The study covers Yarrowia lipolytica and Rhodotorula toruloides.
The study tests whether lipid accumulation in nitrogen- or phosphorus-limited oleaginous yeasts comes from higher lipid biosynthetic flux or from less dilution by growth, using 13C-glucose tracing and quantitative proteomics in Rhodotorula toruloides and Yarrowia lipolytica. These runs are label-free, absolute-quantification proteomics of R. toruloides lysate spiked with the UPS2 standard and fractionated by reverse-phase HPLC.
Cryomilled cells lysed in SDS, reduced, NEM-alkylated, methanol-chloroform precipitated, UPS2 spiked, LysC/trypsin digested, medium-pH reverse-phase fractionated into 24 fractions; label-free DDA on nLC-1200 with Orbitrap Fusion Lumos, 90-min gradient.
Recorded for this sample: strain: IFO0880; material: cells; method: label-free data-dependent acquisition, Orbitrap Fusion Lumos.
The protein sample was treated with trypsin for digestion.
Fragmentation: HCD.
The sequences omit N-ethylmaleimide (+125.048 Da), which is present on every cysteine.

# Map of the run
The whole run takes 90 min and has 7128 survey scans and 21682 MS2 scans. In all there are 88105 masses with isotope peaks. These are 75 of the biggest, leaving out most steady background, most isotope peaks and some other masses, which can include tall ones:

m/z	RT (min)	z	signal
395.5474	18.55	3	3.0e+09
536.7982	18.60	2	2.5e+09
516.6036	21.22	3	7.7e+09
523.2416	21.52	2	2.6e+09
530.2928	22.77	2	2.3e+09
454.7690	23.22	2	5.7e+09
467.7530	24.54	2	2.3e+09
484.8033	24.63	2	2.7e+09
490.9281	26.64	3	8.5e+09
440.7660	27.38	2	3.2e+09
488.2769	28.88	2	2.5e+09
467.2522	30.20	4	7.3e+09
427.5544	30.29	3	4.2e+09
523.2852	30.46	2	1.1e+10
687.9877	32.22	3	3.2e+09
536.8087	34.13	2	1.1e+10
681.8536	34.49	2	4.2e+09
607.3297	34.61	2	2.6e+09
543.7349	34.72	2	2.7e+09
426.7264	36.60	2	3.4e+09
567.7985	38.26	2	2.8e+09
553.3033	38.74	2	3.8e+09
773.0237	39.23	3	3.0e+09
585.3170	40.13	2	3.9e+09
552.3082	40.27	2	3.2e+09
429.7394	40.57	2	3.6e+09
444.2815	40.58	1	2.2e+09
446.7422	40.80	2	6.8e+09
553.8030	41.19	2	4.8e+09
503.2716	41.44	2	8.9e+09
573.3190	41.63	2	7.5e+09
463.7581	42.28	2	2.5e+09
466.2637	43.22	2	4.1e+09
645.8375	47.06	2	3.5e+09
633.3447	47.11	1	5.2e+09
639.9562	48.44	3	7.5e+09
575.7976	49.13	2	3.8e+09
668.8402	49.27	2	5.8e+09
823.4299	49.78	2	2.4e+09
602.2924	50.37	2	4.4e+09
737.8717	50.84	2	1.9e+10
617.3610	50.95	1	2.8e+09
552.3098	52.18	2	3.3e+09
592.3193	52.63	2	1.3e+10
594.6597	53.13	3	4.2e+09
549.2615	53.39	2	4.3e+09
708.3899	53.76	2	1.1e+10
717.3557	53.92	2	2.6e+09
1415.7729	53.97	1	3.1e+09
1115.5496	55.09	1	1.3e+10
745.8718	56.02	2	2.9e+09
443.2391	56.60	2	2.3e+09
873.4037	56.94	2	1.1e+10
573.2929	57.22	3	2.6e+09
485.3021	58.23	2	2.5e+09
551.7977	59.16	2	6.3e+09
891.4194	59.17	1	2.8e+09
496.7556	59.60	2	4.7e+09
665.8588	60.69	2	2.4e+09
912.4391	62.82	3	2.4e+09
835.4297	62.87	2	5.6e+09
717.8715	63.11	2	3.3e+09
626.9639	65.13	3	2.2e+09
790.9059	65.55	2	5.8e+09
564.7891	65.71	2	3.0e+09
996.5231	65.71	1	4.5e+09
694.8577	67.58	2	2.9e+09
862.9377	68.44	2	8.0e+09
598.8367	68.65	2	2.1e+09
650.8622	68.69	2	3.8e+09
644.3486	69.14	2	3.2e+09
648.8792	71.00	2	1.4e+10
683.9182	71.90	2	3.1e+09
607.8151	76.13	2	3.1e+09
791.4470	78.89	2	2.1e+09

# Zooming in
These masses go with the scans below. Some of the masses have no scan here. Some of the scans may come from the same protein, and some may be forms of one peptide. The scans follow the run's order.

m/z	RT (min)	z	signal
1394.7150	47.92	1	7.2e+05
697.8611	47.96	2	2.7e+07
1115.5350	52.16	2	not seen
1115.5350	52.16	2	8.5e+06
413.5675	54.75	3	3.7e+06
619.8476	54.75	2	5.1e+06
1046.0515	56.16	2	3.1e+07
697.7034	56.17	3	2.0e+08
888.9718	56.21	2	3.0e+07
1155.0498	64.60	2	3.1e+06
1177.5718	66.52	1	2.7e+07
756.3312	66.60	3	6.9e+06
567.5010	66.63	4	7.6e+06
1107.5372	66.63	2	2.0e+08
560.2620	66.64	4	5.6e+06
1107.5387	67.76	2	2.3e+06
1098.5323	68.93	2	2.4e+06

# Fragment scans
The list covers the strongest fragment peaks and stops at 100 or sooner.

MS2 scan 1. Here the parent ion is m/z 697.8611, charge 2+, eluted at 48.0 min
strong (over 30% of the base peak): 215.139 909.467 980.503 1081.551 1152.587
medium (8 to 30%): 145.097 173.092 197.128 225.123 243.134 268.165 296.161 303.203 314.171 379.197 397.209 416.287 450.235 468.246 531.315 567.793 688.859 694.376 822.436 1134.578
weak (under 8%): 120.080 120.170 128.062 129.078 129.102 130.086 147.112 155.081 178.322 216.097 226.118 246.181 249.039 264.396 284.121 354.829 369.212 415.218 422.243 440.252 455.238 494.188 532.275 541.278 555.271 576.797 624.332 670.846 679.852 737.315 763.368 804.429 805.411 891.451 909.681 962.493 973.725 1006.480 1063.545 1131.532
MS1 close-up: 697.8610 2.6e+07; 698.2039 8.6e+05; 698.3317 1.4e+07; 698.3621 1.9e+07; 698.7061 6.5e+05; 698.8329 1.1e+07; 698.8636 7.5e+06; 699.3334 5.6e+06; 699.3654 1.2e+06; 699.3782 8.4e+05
ID: ELATASQYDIGVK, probability 99%
From: Acetolactate synthase (FGENESH: predicted gene_7.528, A0A0K3CI38)
Fragment matches:
y1+ 147.112
y2+ 246.181
y3+ 303.203
y4+ 416.287
y5+ 531.315
y6+ 694.376
y7+ 822.436
y8+ 909.467
y8++ 455.238
y9+ 980.503
y10+ 1081.551
y10++ 541.278
y11+ 1152.587
y11++ 576.797
b2+ 243.134
b3+ 314.171
b4+ 415.218
y1-H2O+ 129.102
y1-NH3+ 130.086
y7-H2O+ 804.429
y7-NH3+ 805.411
y8-H2O+ 891.451
y9-H2O+ 962.493
y10-H2O+ 1063.545
y10-H2O++ 532.275
y11-H2O+ 1134.578
y11-H2O++ 567.793
y12-H2O++ 624.332
b2-H2O+ 225.123
b3-H2O+ 296.161
b4-H2O+ 397.209
b5-H2O+ 468.246
b6-H2O+ 555.271
b11-H2O+ 1131.532
a2+ 215.139
p-H2O++ 688.859
int AT-CO 145.097
int AT-H2O 155.081
int AT 173.092
int SQ 216.097
int SQYD 494.188

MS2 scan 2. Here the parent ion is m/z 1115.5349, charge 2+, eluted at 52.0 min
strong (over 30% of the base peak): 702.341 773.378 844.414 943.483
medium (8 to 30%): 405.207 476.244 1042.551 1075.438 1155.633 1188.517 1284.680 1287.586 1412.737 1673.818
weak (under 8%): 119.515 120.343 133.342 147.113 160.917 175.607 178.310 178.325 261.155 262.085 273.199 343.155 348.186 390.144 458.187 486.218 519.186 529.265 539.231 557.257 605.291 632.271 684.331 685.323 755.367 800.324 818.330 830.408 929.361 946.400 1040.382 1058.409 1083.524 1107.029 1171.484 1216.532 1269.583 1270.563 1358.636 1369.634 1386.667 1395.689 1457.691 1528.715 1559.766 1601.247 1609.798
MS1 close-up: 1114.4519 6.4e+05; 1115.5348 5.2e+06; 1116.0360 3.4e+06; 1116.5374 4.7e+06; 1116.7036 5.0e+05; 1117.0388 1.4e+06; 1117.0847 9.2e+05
ID: VADDGVNM[Oxidation]QELVVAAPEAGSNK, probability 99%
From: Putative subunit of the heterotrimeric G protein (AAT19DRAFT_16141, A0A2T0A5V4)
Fragment matches:
y1+ 147.113
y2+ 261.155
y3+ 348.186
y4+ 405.207
y5+ 476.244
y6+ 605.291
y7+ 702.341
y8+ 773.378
y9+ 844.414
y10+ 943.483
y11+ 1042.551
y12+ 1155.633
y13+ 1284.680
y14+ 1412.737
y15+ 1559.766
y16+ 1673.818
b5+ 458.187
b6+ 557.257
b8+ 818.330
b9+ 946.400
b10+ 1075.438
b11+ 1188.517
b12+ 1287.586
b13+ 1386.667
b14+ 1457.691
b15+ 1528.715
y7-H2O+ 684.331
y7-NH3+ 685.323
y8-H2O+ 755.367
b8-H2O+ 800.324
b9-NH3+ 929.361
b10-NH3+ 1058.409
b11-NH3+ 1171.484
b12-H2O+ 1269.583
b12-NH3+ 1270.563
b13-NH3+ 1369.634
p-NH3++ 1107.029
int NM[Oxidation] 262.085
int NM[Oxidation]Q 390.144
int NM[Oxidation]QE 519.186

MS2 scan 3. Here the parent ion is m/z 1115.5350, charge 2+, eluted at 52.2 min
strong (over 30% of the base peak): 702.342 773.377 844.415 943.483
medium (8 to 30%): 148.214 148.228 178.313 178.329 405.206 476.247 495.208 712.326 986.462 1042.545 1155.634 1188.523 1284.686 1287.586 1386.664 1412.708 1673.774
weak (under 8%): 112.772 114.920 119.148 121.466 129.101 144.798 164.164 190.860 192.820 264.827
The same precursor as scan 2 and at about the same time. The peaks in common include scan 2's y5+, y7+, y8+, y9+, y10+, y11+, y12+ and y13+.
ID: VADDGVNM[Oxidation]QELVVAAPEAGSNK, probability 90%
From: Putative subunit of the heterotrimeric G protein (AAT19DRAFT_16141, A0A2T0A5V4)
Fragment matches:
y4+ 405.206
y5+ 476.247
y7+ 702.342
y8+ 773.377
y9+ 844.415
y10+ 943.483
y11+ 1042.545
y12+ 1155.634
y13+ 1284.686
b11+ 1188.523
b12+ 1287.586
b13+ 1386.664
y1-H2O+ 129.101

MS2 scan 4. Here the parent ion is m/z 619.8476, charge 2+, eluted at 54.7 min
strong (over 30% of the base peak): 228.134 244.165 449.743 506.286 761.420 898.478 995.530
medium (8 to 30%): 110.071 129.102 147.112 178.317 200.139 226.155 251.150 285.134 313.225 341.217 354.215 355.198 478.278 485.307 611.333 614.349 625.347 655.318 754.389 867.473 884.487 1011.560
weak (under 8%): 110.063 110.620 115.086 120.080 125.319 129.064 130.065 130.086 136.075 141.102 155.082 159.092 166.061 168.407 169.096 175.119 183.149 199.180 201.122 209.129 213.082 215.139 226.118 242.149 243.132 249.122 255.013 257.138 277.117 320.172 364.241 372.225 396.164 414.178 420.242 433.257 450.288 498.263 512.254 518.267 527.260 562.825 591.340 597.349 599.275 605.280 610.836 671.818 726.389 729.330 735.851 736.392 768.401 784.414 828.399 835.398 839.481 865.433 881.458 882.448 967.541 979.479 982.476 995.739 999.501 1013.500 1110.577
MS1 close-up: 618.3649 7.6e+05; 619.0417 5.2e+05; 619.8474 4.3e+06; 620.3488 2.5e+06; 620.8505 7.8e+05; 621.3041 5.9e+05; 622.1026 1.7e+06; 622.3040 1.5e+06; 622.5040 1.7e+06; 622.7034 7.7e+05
ID: GGIIHFEIQPK, probability 99%
From: Acetolactate synthase (FGENESH: predicted gene_7.528, A0A0K3CI38)
Fragment matches:
y1+ 147.112
y2+ 244.165
y3+ 372.225
y4+ 485.307
y5+ 614.349
y6+ 761.420
y7+ 898.478
y7++ 449.743
y8+ 1011.560
y8++ 506.286
y9++ 562.825
y10++ 591.340
b3+ 228.134
b4+ 341.217
b5+ 478.278
b6+ 625.347
b7+ 754.389
b8+ 867.473
b9+ 995.530
b9++ 498.263
y1-H2O+ 129.102
y1-NH3+ 130.086
y2-H2O+ 226.155
y3-H2O+ 354.215
y3-NH3+ 355.198
y7-NH3+ 881.458
a3+ 200.139
a4+ 313.225
a6+ 597.349
a7+ 726.389
a8+ 839.481
a9+ 967.541
p-H2O++ 610.836
p-NH3++ 611.333
int EI-CO 215.139
int QP 226.118
int IQ 242.149
int EI 243.132
int FE-CO 249.122
int IH 251.150
int HF-CO 257.138
int FE 277.117
int HF 285.134
int HFE-H2O 396.164
int HFE 414.178
int IHFE 527.260
H immonium 110.071
F immonium 120.080

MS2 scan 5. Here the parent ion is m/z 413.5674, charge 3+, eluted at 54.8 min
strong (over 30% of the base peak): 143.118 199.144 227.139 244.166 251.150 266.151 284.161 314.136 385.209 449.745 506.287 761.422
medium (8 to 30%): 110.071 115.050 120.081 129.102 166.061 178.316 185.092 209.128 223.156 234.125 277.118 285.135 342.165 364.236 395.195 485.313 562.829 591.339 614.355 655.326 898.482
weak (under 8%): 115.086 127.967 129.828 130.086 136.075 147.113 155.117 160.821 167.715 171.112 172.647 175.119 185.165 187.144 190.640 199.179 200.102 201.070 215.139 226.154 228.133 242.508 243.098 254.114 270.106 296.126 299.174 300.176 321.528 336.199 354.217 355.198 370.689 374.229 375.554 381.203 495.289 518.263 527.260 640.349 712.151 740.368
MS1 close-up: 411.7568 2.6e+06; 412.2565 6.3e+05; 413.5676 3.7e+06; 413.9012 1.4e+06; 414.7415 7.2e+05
Same neutral mass as scan 4, in a different charge state and at about the same time. The peaks in common include scan 4's y4+, y5+, y6+, y7+, y7++, y8++, y9++ and y10++.
ID: GGIIHFEIQPK, probability 99%
From: Acetolactate synthase (FGENESH: predicted gene_7.528, A0A0K3CI38)
Fragment matches:
y1+ 147.113
y2+ 244.166
y4+ 485.313
y5+ 614.355
y6+ 761.422
y7+ 898.482
y7++ 449.745
y8++ 506.287
y9++ 562.829
y9+++ 375.554
y10++ 591.339
b2+ 115.050
b3+ 228.133
y1-H2O+ 129.102
y1-NH3+ 130.086
y2-H2O+ 226.154
y2-NH3+ 227.139
y3-H2O+ 354.217
y3-NH3+ 355.198
int GI-CO 143.118
int GI 171.112
int IH-CO 223.156
int IH 251.150
int FE 277.118
int HF 285.135
int IIH 364.236
int FEIQ 518.263
int IHFE 527.260
H immonium 110.071
F immonium 120.081

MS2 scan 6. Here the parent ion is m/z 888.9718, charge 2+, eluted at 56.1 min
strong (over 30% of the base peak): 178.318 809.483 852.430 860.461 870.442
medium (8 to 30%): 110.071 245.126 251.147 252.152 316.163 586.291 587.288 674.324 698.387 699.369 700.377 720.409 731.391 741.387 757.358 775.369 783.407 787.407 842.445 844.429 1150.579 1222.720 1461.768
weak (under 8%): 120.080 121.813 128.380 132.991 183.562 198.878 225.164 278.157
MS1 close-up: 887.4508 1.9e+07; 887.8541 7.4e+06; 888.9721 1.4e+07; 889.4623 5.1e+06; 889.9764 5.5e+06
ID: PFAPTINTTNPTLHPR, probability 90%
From: Putative subunit of the heterotrimeric G protein (AAT19DRAFT_16141, A0A2T0A5V4)
Fragment matches:
y6+ 720.409
y10+ 1150.579
y13+ 1461.768
y13++ 731.391
b2+ 245.126
b3+ 316.163
b7+ 741.387
H immonium 110.071
F immonium 120.080

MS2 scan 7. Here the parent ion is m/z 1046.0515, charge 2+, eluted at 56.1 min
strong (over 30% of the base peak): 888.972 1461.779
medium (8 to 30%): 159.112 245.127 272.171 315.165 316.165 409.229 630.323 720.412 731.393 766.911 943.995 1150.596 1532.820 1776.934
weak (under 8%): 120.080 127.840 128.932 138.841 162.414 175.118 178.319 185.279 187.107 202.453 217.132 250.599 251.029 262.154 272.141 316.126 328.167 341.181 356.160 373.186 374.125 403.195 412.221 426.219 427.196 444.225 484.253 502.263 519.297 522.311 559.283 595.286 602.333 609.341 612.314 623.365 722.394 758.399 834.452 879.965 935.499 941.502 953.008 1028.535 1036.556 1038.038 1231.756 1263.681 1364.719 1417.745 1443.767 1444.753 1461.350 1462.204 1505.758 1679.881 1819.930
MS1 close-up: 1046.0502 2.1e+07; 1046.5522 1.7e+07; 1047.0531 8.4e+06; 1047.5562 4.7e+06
Against scan 6, this peptide measures about 314.16 Da heavier. The peaks in common include scan 6's y6+, y10+, y13+ and y13++. Moved by the same mass: scan 6's b2+ to 559.283 (b5+ here), b3+ to 630.323 (b6+ here).
ID: SVQPFAPTINTTNPTLHPR, probability 99%
From: Putative subunit of the heterotrimeric G protein (AAT19DRAFT_16141, A0A2T0A5V4)
Fragment matches:
y1+ 175.118
y2+ 272.171
y3+ 409.229
y4+ 522.311
y5+ 623.365
y6+ 720.412
y7+ 834.452
y8+ 935.499
y9+ 1036.556
y10+ 1150.596
y11+ 1263.681
y12+ 1364.719
y13+ 1461.779
y13++ 731.393
y14+ 1532.820
y14++ 766.911
y15+ 1679.881
y16+ 1776.934
y16++ 888.972
y17++ 953.008
b2+ 187.107
b3+ 315.165
b4+ 412.221
b5+ 559.283
b6+ 630.323
b9+ 941.502
b17+ 1819.930
y13-H2O+ 1443.767
y13-NH3+ 1444.753
y13-H2O++ 722.394
y14-NH3++ 758.399
y16-H2O++ 879.965
y17-H2O++ 943.995
b6-H2O+ 612.314
a2+ 159.112
int PF-CO 217.132
int PF 245.127
int PFA 316.165
int QPF 373.186
int QPFA 444.225
F immonium 120.080

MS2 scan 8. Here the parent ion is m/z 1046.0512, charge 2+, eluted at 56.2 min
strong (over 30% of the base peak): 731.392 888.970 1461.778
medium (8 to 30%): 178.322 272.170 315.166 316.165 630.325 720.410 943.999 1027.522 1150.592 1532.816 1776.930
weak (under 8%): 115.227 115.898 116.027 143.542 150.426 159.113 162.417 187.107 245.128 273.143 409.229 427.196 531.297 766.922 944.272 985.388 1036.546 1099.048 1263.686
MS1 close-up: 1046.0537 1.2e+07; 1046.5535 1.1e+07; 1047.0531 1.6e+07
The same precursor as scan 7 and at about the same time. The peaks in common include scan 7's y10+, y11+, y13+, y13++, y14+, y14++, y16+ and y16++.
ID: SVQPFAPTINTTNPTLHPR, probability 99%
From: Putative subunit of the heterotrimeric G protein (AAT19DRAFT_16141, A0A2T0A5V4)
Fragment matches:
y2+ 272.170
y3+ 409.229
y6+ 720.410
y9+ 1036.546
y10+ 1150.592
y11+ 1263.686
y13+ 1461.778
y13++ 731.392
y14+ 1532.816
y14++ 766.922
y16+ 1776.930
y16++ 888.970
b2+ 187.107
b3+ 315.166
b6+ 630.325
y17-H2O++ 943.999
a2+ 159.113
int PF 245.128
int PFA 316.165

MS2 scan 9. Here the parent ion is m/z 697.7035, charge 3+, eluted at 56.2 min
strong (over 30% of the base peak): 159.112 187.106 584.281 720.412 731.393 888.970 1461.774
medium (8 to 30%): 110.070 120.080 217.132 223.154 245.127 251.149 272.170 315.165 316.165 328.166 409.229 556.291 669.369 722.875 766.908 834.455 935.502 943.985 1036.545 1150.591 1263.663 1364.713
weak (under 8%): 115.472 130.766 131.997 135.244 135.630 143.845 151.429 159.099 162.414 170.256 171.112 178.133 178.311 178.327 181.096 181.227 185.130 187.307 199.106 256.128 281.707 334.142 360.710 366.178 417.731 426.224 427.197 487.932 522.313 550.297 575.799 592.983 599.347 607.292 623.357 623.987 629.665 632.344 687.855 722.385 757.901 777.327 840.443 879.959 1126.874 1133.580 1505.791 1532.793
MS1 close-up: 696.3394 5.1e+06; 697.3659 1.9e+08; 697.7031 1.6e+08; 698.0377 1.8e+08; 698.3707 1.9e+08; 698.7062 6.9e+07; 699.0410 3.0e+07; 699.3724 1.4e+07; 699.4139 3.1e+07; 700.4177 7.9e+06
The same neutral mass as scan 7, in a different charge state and at about the same time. The peaks in common include scan 7's y9+, y10+, y11+, y12+, y13+, y13++, y14++ and y16++.
ID: SVQPFAPTINTTNPTLHPR, probability 99%
From: Putative subunit of the heterotrimeric G protein (AAT19DRAFT_16141, A0A2T0A5V4)
Fragment matches:
y2+ 272.170
y3+ 409.229
y4+ 522.313
y5+ 623.357
y6+ 720.412
y6++ 360.710
y7+ 834.455
y7++ 417.731
y8+ 935.502
y9+ 1036.545
y10+ 1150.591
y10++ 575.799
y11+ 1263.663
y11++ 632.344
y12+ 1364.713
y13+ 1461.774
y13++ 731.393
y14++ 766.908
y15++ 840.443
y16++ 888.970
y16+++ 592.983
b2+ 187.106
b3+ 315.165
y13-H2O++ 722.385
y13-NH3++ 722.875
y14-H2O++ 757.901
y16-H2O++ 879.959
y17-H2O++ 943.985
a2+ 159.112
int PT-CO 171.112
int PT-H2O 181.096
int PT 199.106
int PF-CO 217.132
int LH-CO 223.154
int PF 245.127
int LH 251.149
int PFA 316.165
H immonium 110.070
F immonium 120.080

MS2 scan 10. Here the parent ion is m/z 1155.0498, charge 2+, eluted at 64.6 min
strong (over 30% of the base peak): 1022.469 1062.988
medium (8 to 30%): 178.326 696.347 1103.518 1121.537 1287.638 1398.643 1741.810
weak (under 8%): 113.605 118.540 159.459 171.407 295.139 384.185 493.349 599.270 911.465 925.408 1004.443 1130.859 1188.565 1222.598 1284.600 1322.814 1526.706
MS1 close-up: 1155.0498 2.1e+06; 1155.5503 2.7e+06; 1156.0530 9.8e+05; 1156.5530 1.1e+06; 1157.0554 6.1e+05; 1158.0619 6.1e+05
ID: ALPSQASQQGGYVPGGDWTFSR, probability 90%
From: RINT-1 family protein (AAT19DRAFT_15997, A0A2T0A5E6)
Fragment matches:
y5+ 696.347
y8+ 925.408
y9+ 1022.469
y10+ 1121.537
y11+ 1284.600
y13+ 1398.643
y14+ 1526.706
y16+ 1741.810
y20++ 1062.988
b9+ 911.465
b12+ 1188.565
b13+ 1287.638
y10-H2O+ 1103.518
int PSQA 384.185

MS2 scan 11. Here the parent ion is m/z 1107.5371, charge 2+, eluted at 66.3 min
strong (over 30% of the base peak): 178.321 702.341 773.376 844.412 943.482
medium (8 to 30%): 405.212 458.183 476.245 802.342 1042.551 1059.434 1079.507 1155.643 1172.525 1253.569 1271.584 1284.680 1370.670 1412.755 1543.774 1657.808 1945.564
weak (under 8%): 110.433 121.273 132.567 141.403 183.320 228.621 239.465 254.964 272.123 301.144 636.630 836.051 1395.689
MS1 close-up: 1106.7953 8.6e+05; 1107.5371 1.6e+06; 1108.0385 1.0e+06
Relative to scan 2, this peptide measures about 16.00 Da lighter. The peaks in common include that scan's y7+, y8+, y9+, y10+, y11+, y12+, y13+ and y14+. Shifted by that mass: scan 2's b8+ to 802.342, b10+ to 1059.434, b11+ to 1172.525, b12+ to 1271.584, b13+ to 1370.670.
ID: VADDGVNMQELVVAAPEAGSNK, probability 99%
From: Putative subunit of the heterotrimeric G protein (AAT19DRAFT_16141, A0A2T0A5V4)
Fragment matches:
y4+ 405.212
y5+ 476.245
y7+ 702.341
y8+ 773.376
y9+ 844.412
y10+ 943.482
y11+ 1042.551
y12+ 1155.643
y13+ 1284.680
y14+ 1412.755
y15+ 1543.774
y16+ 1657.808
b5+ 458.183
b8+ 802.342
b10+ 1059.434
b11+ 1172.525
b12+ 1271.584
b13+ 1370.670
y14-NH3+ 1395.689
b12-H2O+ 1253.569
int DGV 272.123

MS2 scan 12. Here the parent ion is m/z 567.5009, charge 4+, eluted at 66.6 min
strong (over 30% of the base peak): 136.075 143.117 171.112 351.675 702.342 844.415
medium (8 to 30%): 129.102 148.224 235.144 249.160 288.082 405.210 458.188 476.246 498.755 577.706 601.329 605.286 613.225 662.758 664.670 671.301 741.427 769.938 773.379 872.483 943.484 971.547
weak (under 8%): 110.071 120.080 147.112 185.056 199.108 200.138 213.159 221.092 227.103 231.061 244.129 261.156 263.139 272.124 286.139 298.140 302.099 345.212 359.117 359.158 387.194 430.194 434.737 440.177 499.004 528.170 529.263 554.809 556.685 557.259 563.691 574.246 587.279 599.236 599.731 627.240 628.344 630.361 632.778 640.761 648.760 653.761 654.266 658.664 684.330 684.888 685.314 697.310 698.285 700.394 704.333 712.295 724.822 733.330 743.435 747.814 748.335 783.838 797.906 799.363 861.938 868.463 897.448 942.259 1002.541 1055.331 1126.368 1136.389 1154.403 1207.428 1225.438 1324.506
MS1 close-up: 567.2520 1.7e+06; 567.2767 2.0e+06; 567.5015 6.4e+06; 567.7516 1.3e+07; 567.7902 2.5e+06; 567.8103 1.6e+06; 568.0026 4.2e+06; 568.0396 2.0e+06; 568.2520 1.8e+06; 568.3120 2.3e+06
Against scan 11, the neutral mass is about 52.91 Da heavier. Shared peaks include that scan's b5+, y4+, y5+, y7+, y8+, y9+ and y10+. Shifted by that mass: scan 11's b11+ to 1225.438, b12+ to 1324.506.
ID: VADDGVNMQELVVAAPEAGSNK + an iron(III) ion in place of three protons (+52.911 Da) (site open), probability 90%
From: Putative subunit of the heterotrimeric G protein (AAT19DRAFT_16141, A0A2T0A5V4)
Fragment matches:
y1+ 147.112
y2+ 261.156
y4+ 405.210
y5+ 476.246
y6+ 605.286
y7+ 702.342
y7++ 351.675
y8+ 773.379
y8++ 387.194
y9+ 844.415
y10+ 943.484
y14++ 733.330
b2+ 171.112
b3+ 286.139
b5+ 458.188
b6+ 557.259
b7+ 671.301
b11+ 1225.438
b12+ 1324.506
y1-H2O+ 129.102
y2-NH3+ 244.129
y6-H2O+ 587.279
y7-H2O+ 684.330
y7-NH3+ 685.314
y14-NH3++ 724.822
b5-H2O+ 440.177
b11-H2O+ 1207.428
a2+ 143.117
a5+ 430.194
a6+ 529.263
int PE-CO 199.108
int LV 213.159
int PE 227.103
int DD 231.061
int DGV 272.124
int DDG 288.082
int APE 298.140
int ADD 302.099
int ADDG 359.117

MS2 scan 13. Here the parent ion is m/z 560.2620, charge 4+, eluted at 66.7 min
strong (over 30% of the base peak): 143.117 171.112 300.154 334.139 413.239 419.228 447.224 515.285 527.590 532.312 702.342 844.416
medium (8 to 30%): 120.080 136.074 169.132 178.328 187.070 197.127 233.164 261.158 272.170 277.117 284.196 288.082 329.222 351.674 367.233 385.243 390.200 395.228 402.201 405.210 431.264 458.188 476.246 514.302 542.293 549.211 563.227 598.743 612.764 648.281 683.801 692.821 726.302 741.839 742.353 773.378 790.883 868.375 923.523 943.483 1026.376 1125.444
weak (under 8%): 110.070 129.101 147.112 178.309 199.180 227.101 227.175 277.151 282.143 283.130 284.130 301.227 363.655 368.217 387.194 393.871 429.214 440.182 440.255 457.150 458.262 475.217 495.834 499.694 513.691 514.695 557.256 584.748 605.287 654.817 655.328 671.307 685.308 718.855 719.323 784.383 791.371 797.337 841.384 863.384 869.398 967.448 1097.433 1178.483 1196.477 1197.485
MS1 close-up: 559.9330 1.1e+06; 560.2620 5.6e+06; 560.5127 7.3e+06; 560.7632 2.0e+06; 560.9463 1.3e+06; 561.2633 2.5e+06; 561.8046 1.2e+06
Compared with scan 11, the neutral mass is about 23.96 Da heavier. The peaks in common include that scan's b5+, y4+, y5+, y7+, y8+, y9+ and y10+. Shifted by that mass: that scan's b11+ to 1196.477.
ID: VADDGVNMQELVVAAPEAGSNK with an aluminium ion in place of three protons (+23.958 Da) (unlocalised), probability 90%
From: Putative subunit of the heterotrimeric G protein (AAT19DRAFT_16141, A0A2T0A5V4)
Fragment matches:
y1+ 147.112
y2+ 261.158
y4+ 405.210
y5+ 476.246
y6+ 605.287
y7+ 702.342
y7++ 351.674
y8+ 773.378
y8++ 387.194
y9+ 844.416
y10+ 943.483
y13++ 654.817
y14++ 718.855
y15++ 784.383
y16++ 841.384
b2+ 171.112
b5+ 458.188
b6+ 557.256
b7+ 671.307
b11+ 1196.477
y1-H2O+ 129.101
y7-NH3+ 685.308
b5-H2O+ 440.182
b11-H2O+ 1178.483
a2+ 143.117
int DDG 288.082
b11+ 13C 1197.485

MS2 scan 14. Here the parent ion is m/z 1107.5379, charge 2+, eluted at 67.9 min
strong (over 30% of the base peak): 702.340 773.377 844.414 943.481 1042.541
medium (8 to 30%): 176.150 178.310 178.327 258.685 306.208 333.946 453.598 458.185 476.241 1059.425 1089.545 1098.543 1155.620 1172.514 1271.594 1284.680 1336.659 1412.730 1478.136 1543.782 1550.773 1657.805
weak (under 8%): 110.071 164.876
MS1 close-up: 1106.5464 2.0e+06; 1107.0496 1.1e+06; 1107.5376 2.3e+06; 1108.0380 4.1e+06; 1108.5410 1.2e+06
Same precursor as scan 11, but 2 min later. The peaks in common include that scan's y9+, y10+, y11+, y12+, y13+, y14+, y15+ and y16+.
ID: VADDGVNMQELVVAAPEAGSNK, probability 99%
From: Putative subunit of the heterotrimeric G protein (AAT19DRAFT_16141, A0A2T0A5V4)
Fragment matches:
y5+ 476.241
y7+ 702.340
y8+ 773.377
y9+ 844.414
y10+ 943.481
y11+ 1042.541
y12+ 1155.620
y13+ 1284.680
y14+ 1412.730
y15+ 1543.782
y16+ 1657.805
b5+ 458.185
b10+ 1059.425
b11+ 1172.514
b12+ 1271.594
p-H2O++ 1098.543

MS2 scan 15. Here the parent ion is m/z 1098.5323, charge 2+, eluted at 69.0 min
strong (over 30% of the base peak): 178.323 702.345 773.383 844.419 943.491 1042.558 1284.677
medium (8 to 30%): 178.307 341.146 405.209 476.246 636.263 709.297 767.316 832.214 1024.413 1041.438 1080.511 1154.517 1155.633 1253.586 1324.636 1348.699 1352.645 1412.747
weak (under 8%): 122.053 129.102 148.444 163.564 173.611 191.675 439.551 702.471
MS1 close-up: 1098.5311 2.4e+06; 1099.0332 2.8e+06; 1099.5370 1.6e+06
ID: VAD[Dehydrated]DGVNMQELVVAAPEAGSNK, probability 20%; else VADD[Dehydrated]GVNMQELVVAAPEAGSNK, probability 20%
The peaks do not settle the modification site.
From: Putative subunit of the heterotrimeric G protein (AAT19DRAFT_16141, A0A2T0A5V4), if the peptide is right
Fragment matches under the best match:
y4+ 405.209
y5+ 476.246
y7+ 702.345
y8+ 773.383
y9+ 844.419
y10+ 943.491
y11+ 1042.558
y12+ 1155.633
y13+ 1284.677
y14+ 1412.747
b10+ 1041.438
b11+ 1154.517
b12+ 1253.586
b13+ 1352.645
y1-H2O+ 129.102
b7-NH3+ 636.263
b8-NH3+ 767.316
b10-NH3+ 1024.413

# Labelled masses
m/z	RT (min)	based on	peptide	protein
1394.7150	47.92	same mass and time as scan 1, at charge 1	ELATASQYDIGVK	Acetolactate synthase (A0A0K3CI38)
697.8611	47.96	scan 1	ELATASQYDIGVK	Acetolactate synthase (A0A0K3CI38)
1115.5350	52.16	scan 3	VADDGVNM[Oxidation]QELVVAAPEAGSNK	Putative subunit of the heterotrimeric G protein (A0A2T0A5V4)
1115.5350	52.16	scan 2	VADDGVNM[Oxidation]QELVVAAPEAGSNK	Putative subunit of the heterotrimeric G protein (A0A2T0A5V4)
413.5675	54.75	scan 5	GGIIHFEIQPK	Acetolactate synthase (A0A0K3CI38)
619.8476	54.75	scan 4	GGIIHFEIQPK	Acetolactate synthase (A0A0K3CI38)
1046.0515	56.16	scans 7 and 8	SVQPFAPTINTTNPTLHPR	Putative subunit of the heterotrimeric G protein (A0A2T0A5V4)
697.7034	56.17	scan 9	SVQPFAPTINTTNPTLHPR	Putative subunit of the heterotrimeric G protein (A0A2T0A5V4)
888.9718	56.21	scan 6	PFAPTINTTNPTLHPR	Putative subunit of the heterotrimeric G protein (A0A2T0A5V4)
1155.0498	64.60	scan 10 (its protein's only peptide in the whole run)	ALPSQASQQGGYVPGGDWTFSR	RINT-1 family protein (A0A2T0A5E6) (rests on one peptide)
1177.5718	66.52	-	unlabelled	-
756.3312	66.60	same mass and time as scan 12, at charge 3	VADDGVNMQELVVAAPEAGSNK + an iron(III) ion in place of three protons (+52.911 Da) (site open)	Putative subunit of the heterotrimeric G protein (A0A2T0A5V4)
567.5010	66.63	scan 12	VADDGVNMQELVVAAPEAGSNK, carrying an iron(III) ion in place of three protons (+52.911 Da) at an undetermined site	Putative subunit of the heterotrimeric G protein (A0A2T0A5V4)
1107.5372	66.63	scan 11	VADDGVNMQELVVAAPEAGSNK	Putative subunit of the heterotrimeric G protein (A0A2T0A5V4)
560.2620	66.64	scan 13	VADDGVNMQELVVAAPEAGSNK + an aluminium ion in place of three protons (+23.958 Da) (site open)	Putative subunit of the heterotrimeric G protein (A0A2T0A5V4)
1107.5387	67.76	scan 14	VADDGVNMQELVVAAPEAGSNK	Putative subunit of the heterotrimeric G protein (A0A2T0A5V4)
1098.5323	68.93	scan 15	VAD[Dehydrated]DGVNMQELVVAAPEAGSNK (only a guess)	Putative subunit of the heterotrimeric G protein (A0A2T0A5V4), if the peptide is right

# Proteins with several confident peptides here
- Scans 1, 4 and 5: 2 peptides of Acetolactate synthase (FGENESH: predicted gene_7.528, A0A0K3CI38). These scans cover residues 418-428 and 580-592 of its 702 residues.
- Scans 2, 3, 6, 7, 8, 9, 11, 12, 13 and 14: 3 peptides of Putative subunit of the heterotrimeric G protein (AAT19DRAFT_16141, A0A2T0A5V4). These scans cover residues 42-63 and 285-303 of its 397 residues. Scan 15 may belong here too.